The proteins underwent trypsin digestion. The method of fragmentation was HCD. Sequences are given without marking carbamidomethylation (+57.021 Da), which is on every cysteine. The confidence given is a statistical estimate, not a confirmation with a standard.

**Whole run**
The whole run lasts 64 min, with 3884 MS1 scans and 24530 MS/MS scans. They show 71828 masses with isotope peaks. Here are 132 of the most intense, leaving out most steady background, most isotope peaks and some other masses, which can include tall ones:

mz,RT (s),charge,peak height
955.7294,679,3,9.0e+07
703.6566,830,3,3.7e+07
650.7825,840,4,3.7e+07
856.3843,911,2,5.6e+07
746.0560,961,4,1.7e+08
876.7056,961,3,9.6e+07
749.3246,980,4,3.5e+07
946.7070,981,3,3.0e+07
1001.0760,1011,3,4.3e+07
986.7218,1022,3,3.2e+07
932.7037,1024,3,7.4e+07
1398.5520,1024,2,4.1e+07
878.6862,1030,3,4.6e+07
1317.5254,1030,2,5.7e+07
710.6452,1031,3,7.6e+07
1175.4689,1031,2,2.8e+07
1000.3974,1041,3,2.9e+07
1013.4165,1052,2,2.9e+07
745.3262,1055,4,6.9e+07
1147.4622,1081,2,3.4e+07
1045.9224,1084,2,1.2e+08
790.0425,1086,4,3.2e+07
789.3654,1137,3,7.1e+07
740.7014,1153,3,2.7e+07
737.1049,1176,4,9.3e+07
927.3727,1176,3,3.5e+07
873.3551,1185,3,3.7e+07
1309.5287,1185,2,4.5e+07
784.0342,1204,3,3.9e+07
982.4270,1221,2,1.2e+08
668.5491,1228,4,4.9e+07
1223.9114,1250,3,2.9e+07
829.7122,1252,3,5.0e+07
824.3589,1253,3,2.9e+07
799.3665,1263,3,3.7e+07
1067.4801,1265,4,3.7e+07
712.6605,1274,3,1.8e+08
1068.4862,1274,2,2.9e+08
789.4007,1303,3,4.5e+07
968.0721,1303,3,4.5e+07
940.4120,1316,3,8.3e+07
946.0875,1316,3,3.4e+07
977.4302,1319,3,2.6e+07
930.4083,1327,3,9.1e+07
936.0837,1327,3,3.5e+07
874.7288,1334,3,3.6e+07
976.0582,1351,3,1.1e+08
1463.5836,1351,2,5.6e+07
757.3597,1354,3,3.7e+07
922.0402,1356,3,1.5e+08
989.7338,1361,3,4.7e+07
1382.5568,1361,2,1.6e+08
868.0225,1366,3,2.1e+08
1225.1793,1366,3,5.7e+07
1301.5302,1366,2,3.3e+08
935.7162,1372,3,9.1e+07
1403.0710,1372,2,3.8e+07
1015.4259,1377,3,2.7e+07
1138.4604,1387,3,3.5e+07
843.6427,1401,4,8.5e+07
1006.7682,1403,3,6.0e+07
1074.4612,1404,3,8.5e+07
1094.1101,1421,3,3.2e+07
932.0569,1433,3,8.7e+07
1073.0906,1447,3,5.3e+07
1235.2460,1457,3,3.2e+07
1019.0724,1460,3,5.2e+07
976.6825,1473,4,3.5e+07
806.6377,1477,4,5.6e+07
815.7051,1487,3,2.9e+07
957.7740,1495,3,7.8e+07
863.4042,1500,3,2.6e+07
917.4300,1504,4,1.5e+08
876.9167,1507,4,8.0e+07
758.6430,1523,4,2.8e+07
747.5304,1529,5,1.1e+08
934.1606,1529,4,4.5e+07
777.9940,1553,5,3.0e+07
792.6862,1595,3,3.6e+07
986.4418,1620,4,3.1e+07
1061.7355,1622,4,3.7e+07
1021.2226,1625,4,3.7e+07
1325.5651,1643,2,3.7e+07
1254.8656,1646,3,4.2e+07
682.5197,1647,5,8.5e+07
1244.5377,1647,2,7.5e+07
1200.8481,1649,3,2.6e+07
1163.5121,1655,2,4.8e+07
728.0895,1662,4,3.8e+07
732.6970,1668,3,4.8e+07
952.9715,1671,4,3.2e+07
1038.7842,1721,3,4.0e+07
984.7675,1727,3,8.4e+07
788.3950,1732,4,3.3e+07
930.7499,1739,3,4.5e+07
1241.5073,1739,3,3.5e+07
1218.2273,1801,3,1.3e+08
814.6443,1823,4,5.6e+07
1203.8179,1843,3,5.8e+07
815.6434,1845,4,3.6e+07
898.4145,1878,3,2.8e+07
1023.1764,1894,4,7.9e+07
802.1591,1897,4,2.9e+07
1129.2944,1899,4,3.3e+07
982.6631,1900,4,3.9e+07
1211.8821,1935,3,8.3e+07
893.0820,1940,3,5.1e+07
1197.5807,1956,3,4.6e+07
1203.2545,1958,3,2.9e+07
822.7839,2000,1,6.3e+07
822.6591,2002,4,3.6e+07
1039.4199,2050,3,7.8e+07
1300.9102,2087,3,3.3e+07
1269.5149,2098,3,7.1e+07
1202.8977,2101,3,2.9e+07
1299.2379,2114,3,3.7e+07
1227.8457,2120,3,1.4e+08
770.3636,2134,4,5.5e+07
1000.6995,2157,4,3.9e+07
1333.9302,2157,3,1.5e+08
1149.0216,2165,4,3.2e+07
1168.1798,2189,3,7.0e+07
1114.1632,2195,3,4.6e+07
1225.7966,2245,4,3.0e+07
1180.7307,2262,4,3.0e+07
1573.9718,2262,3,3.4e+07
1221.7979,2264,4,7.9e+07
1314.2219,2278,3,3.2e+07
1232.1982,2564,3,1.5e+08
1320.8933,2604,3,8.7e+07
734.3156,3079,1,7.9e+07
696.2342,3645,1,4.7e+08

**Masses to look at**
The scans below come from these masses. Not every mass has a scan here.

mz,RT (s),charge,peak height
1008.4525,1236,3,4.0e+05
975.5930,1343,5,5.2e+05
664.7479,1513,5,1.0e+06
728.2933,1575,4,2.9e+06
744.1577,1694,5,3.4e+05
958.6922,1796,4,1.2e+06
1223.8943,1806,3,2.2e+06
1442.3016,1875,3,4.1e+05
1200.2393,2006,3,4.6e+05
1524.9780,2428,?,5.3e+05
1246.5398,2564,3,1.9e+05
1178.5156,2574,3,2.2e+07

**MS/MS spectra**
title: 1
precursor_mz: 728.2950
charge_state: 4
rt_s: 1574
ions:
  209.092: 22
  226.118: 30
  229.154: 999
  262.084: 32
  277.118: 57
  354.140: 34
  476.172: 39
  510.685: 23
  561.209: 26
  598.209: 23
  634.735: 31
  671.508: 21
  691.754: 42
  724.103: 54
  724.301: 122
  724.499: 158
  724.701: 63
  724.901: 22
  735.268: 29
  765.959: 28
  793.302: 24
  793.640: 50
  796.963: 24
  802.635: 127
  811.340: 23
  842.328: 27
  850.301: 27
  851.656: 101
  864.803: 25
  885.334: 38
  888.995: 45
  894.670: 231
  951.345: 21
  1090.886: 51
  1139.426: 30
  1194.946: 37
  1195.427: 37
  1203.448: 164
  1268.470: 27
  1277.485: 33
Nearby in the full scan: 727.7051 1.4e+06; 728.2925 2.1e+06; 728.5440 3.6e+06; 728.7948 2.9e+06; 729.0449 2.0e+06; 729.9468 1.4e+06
Proposed peptide: DTHEDHDTSTENTDESNHDPQFEPI
Est. probability: 99%
Runners-up: n/a
Fragment ions: 229.154 y2; 354.140 b3; 598.209 b5; 735.268 b6; 850.301 b7; 951.345 b8; 476.172 b8²⁺; 1139.426 b10; 1268.470 b11; 634.735 b11²⁺; 691.754 b12²⁺; 1090.886 b19²⁺; 1203.448 b21²⁺; 802.635 b21³⁺; 851.656 b22³⁺; 894.670 b23³⁺; 510.685 b9-H2O²⁺; 561.209 b10-H2O²⁺; 1194.946 b21-NH3²⁺; 226.118 internal PQ; 277.118 internal FE

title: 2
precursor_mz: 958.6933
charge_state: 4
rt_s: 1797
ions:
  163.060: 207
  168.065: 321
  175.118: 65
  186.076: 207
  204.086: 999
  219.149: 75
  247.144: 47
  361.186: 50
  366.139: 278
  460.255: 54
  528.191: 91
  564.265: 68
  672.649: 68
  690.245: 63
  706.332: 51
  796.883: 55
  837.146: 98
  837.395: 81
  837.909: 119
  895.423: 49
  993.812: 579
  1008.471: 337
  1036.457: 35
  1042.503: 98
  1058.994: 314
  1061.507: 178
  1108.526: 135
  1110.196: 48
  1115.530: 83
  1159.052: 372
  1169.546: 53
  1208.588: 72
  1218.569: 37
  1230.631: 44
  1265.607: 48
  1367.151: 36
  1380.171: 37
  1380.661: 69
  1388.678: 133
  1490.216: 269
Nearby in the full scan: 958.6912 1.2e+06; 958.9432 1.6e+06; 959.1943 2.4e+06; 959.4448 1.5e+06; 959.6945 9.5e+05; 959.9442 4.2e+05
Proposed peptide: FVNVTVTPEDQCRPNNVCTGVLTR carrying about 1054 Da of N-glycan of unsettled composition, taking the precursor as the M+1 isotope peak
Est. probability: 90%
Runners-up: n/a
Fragment ions: 175.118 y1; 1230.631 y11; 837.909 y14²⁺; 895.423 y15²⁺; 1008.471 y17²⁺; 672.649 y17³⁺; 1058.994 y18²⁺; 706.332 y18³⁺; 1108.526 y19²⁺; 1159.052 y20²⁺; 1208.588 y21²⁺; 1265.607 y22²⁺; 247.144 b2; 361.186 b3; 460.255 b4; 219.149 a2; 168.065 oxonium HexNAc-2H2O; 186.076 oxonium HexNAc-H2O; 204.086 oxonium HexNAc; 366.139 oxonium HexHexNAc; 528.191 oxonium Hex2HexNAc; 993.812 Y1³⁺; 1061.507 Y2³⁺; 1115.530 Y3³⁺; 1169.546 Y4³⁺; 1388.678 Y0²⁺; 1490.216 Y1²⁺

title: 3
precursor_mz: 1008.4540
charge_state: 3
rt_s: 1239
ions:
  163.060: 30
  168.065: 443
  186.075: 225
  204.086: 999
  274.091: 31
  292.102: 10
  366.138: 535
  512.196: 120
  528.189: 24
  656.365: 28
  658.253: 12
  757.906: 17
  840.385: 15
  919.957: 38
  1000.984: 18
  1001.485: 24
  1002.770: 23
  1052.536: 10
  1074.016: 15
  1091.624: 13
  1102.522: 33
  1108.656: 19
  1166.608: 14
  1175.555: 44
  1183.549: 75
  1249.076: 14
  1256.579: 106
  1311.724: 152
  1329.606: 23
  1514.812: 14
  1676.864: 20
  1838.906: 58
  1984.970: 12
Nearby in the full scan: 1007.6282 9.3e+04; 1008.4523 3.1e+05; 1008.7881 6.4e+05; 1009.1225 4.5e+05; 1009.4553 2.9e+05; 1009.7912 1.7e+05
Proposed peptide: unidentified

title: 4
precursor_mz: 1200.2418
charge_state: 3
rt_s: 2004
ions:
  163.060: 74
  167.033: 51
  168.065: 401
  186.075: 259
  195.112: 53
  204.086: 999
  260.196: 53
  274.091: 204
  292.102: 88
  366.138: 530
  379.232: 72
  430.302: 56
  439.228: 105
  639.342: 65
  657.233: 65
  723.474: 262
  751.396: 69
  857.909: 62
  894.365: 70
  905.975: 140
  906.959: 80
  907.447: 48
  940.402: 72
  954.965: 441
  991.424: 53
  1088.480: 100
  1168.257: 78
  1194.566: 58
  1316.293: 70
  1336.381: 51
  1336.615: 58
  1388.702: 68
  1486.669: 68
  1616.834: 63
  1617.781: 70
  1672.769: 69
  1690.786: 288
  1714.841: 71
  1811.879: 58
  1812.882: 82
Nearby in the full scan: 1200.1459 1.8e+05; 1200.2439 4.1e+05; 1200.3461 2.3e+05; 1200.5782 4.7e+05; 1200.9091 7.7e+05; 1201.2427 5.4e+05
Proposed peptide: EDKPPLAPSGGTEGPEQPPPPCPSQTGS[Phospho]PPVGLIK
Est. probability: 75%
Runners-up: EDKPPLAPSGGTEGPEQPPPPCPSQT[Phospho]GSPPVGLIK (confidence 5%)
The fragments leave the site open.
Fragment ions, taking the likeliest candidate: 260.196 y2; 430.302 y4; 723.474 y7; 1617.781 y15; 857.909 y16²⁺; 1811.879 y17; 954.965 y18²⁺; 751.396 b7; 1690.786 b17; 1616.834 y16-H3PO4; 905.975 y18-H3PO4²⁺; 1672.769 b17-H2O; 1486.669 b30-H3PO4²⁺; 1194.566 parent-NH3³⁺; 379.232 internal PPLA; 1812.882 y17 M+1

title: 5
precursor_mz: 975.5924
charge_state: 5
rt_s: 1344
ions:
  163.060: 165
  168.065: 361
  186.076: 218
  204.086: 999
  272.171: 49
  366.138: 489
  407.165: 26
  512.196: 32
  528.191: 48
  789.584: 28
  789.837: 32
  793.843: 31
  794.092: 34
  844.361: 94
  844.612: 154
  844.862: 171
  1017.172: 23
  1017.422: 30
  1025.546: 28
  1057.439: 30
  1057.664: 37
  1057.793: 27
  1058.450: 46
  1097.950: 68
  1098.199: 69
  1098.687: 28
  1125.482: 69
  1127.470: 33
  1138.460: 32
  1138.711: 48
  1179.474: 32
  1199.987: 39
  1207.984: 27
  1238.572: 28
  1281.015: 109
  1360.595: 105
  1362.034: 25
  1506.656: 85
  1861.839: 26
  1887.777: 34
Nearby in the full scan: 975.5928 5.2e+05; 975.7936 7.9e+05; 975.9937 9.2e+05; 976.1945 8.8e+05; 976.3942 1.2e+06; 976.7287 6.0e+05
Proposed peptide: no peptide assigned

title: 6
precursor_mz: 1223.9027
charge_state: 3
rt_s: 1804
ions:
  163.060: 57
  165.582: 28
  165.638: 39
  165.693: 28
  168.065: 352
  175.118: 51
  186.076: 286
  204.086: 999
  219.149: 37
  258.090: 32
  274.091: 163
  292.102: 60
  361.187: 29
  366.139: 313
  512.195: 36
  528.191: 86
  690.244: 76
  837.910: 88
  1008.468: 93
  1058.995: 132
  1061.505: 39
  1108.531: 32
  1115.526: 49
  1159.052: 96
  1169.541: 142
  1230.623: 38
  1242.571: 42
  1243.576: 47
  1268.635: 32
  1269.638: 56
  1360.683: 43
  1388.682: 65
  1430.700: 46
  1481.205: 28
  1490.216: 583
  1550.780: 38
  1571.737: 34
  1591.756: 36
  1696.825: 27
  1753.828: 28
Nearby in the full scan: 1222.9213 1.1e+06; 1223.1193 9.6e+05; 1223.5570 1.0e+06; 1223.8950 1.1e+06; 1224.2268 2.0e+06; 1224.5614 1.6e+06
Proposed peptide: FVNVTVTPEDQCRPNNVCTGVLTR plus an N-glycan near 892 Da; its composition is open, taking the precursor as the M+1 isotope peak
Est. probability: 90%
Runners-up: n/a
Fragment ions: 175.118 y1; 837.910 y14²⁺; 1008.468 y17²⁺; 1058.995 y18²⁺; 1108.531 y19²⁺; 1159.052 y20²⁺; 361.187 b3; 219.149 a2; 168.065 oxonium HexNAc-2H2O; 186.076 oxonium HexNAc-H2O; 204.086 oxonium HexNAc; 366.139 oxonium HexHexNAc; 528.191 oxonium Hex2HexNAc; 1061.505 Y2³⁺; 1115.526 Y3³⁺; 1169.541 Y4³⁺; 1388.682 Y0²⁺; 1490.216 Y1²⁺; 1591.756 Y2²⁺

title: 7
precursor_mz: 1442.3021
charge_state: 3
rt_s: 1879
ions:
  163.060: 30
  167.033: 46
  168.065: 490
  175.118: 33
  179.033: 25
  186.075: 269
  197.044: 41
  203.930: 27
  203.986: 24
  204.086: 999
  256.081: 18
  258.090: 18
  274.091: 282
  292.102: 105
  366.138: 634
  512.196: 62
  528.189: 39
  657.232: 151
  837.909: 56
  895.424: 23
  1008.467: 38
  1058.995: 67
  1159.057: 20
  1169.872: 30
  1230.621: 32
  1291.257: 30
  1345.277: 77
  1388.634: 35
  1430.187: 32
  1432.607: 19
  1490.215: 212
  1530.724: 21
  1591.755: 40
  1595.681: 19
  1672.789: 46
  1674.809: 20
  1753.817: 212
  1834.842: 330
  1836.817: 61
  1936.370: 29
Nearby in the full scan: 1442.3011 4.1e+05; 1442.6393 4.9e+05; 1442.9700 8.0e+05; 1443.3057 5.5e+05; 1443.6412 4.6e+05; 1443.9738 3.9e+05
Proposed peptide: FVNVTVTPEDQCRPNNVCTGVLTR plus an N-glycan near 1549 Da; its composition is open
Est. probability: 90%
Runners-up: n/a
Fragment ions: 175.118 y1; 1674.809 y14; 837.909 y14²⁺; 895.424 y15²⁺; 1008.467 y17²⁺; 1058.995 y18²⁺; 1159.057 y20²⁺; 168.065 oxonium HexNAc-2H2O; 186.075 oxonium HexNAc-H2O; 204.086 oxonium HexNAc; 274.091 oxonium NeuAc-H2O; 292.102 oxonium NeuAc; 366.138 oxonium HexHexNAc; 528.189 oxonium Hex2HexNAc; 657.232 oxonium HexHexNAcNeuAc; 1490.215 Y1²⁺; 1591.755 Y2²⁺; 1672.789 Y3²⁺; 1753.817 Y4²⁺; 1834.842 Y5²⁺

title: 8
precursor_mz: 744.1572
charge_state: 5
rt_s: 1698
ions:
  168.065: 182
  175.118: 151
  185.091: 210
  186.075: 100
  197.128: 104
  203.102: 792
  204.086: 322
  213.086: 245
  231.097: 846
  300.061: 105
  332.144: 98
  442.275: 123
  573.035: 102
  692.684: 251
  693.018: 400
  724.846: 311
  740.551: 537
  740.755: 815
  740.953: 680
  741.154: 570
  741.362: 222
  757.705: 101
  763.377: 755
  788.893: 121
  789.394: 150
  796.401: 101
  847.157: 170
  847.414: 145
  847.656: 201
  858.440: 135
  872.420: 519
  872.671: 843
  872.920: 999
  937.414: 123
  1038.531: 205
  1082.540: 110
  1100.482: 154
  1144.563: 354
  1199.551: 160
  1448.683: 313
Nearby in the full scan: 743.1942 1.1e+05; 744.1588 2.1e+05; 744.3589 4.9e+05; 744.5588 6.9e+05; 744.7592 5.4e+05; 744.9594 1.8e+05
Proposed peptide: TETSASPHCPVYVPDPTSTIKPGPN[Deamidated]SHNSNTPGIR
Est. probability: 85%
Runners-up: n/a
Fragment ions: 175.118 y1; 442.275 y4; 858.440 y8; 1082.540 y10; 1448.683 y14; 724.846 y14²⁺; 788.893 y15²⁺; 1038.531 y20²⁺; 692.684 y20³⁺; 1144.563 y22²⁺; 763.377 y22³⁺; 796.401 y23³⁺; 231.097 b2; 332.144 b3; 213.086 b2-H2O; 203.102 a2; 740.551 parent-H2O⁵⁺; 740.755 parent-NH3⁵⁺; 185.091 internal SP; 197.128 internal PV; 693.018 y20³⁺ M+1; 740.953 parent-NH3⁵⁺ M+1; 741.154 parent-NH3⁵⁺ M+2; 789.394 y15²⁺ M+1

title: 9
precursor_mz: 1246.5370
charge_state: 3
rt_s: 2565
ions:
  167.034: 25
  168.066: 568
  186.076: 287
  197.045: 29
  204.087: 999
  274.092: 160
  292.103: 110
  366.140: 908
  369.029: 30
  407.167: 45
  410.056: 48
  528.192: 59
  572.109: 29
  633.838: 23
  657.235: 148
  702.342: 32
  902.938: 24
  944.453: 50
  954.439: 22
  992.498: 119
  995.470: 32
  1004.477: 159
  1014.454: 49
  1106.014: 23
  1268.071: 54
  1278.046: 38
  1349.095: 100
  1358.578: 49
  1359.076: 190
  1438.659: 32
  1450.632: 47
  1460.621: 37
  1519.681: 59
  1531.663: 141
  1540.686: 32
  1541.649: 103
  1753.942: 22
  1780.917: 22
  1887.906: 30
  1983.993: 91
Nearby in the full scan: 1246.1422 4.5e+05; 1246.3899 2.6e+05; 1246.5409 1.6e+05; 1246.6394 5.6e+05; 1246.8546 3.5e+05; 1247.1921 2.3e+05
Proposed peptide: none found

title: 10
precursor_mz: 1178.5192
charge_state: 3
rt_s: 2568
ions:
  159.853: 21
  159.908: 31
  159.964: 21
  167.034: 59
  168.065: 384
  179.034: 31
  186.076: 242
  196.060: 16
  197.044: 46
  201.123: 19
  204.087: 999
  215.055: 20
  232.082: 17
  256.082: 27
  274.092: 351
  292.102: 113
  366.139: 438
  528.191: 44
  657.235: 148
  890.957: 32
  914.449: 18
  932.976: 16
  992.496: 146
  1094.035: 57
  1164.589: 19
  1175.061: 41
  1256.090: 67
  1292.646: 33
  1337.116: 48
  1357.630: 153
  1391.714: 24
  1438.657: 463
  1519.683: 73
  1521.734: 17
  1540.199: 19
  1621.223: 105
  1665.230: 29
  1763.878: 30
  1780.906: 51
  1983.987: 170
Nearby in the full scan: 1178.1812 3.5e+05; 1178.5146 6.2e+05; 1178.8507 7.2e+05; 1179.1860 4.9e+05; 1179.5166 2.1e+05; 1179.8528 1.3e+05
Proposed peptide: DLQSLEDILHQVEN[Glycan:HexNAc4Hex4NeuAc1]K with an M+1 precursor
Est. probability: 90%
Runners-up: n/a
Fragment ions: 914.449 b8; 1164.589 b10; 1292.646 b11; 1391.714 b12; 201.123 a2; 168.065 oxonium HexNAc-2H2O; 186.076 oxonium HexNAc-H2O; 204.087 oxonium HexNAc; 274.092 oxonium NeuAc-H2O; 292.102 oxonium NeuAc; 366.139 oxonium HexHexNAc; 528.191 oxonium Hex2HexNAc; 657.235 oxonium HexHexNAcNeuAc; 890.957 Y0²⁺; 992.496 Y1²⁺; 1094.035 Y2²⁺; 1175.061 Y3²⁺; 1256.090 Y4²⁺; 1337.116 Y5²⁺; 1780.906 Y0; 1983.987 Y1

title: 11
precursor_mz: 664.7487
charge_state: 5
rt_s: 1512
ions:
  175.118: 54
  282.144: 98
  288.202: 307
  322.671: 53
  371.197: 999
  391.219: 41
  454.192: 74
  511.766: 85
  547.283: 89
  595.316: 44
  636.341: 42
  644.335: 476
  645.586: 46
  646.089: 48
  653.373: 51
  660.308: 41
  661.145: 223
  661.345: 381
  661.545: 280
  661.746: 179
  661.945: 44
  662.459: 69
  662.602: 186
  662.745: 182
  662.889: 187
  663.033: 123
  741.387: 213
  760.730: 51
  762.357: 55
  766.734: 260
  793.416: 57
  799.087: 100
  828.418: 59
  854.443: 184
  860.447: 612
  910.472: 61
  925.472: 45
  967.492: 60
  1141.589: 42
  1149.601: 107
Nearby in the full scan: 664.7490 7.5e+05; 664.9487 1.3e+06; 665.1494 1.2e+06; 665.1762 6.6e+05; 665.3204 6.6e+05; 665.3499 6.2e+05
Proposed peptide: QGRPTLQEGPGLQQKPRPEAEPPSPPSGDLR
Est. probability: 90%
Runners-up: n/a
Fragment ions: 175.118 y1; 288.202 y2; 547.283 y5; 644.335 y6; 322.671 y6²⁺; 741.387 y7; 371.197 y7²⁺; 828.418 y8; 925.472 y9; 511.766 y10²⁺; 653.373 b6; 391.219 b7²⁺; 910.472 b8; 967.492 b9; 1149.601 b21²⁺; 766.734 b21³⁺; 799.087 b22³⁺; 860.447 b24³⁺; 636.341 b6-NH3; 661.145 parent-H2O⁵⁺; 661.345 parent-NH3⁵⁺; 282.144 internal PPS; 454.192 internal PPSGD; 661.545 parent-NH3⁵⁺ M+1; 661.746 parent-NH3⁵⁺ M+2; 661.945 parent-NH3⁵⁺ M+3

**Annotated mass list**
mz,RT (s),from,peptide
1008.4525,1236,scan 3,unknown
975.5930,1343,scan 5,unknown
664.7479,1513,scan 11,QGRPTLQEGPGLQQKPRPEAEPPSPPSGDLR
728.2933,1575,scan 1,DTHEDHDTSTENTDESNHDPQFEPI
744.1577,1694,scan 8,TETSASPHCPVYVPDPTSTIKPGPN[Deamidated]SHNSNTPGIR
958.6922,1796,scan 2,"FVNVTVTPEDQCRPNNVCTGVLTR, glycosylated (about 1054 Da of glycan, composition uncertain), taking the precursor as the M+1 isotope peak"
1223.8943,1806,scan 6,"FVNVTVTPEDQCRPNNVCTGVLTR carrying about 892 Da of N-glycan of unsettled composition, taking the precursor as the M+1 isotope peak"
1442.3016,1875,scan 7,FVNVTVTPEDQCRPNNVCTGVLTR carrying about 1549 Da of N-glycan of unsettled composition
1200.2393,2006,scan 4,EDKPPLAPSGGTEGPEQPPPPCPSQTGS[Phospho]PPVGLIK (uncertain)
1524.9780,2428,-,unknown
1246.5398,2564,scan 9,unknown
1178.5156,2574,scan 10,DLQSLEDILHQVEN[Glycan:HexNAc4Hex4NeuAc1]K with an M+1 precursor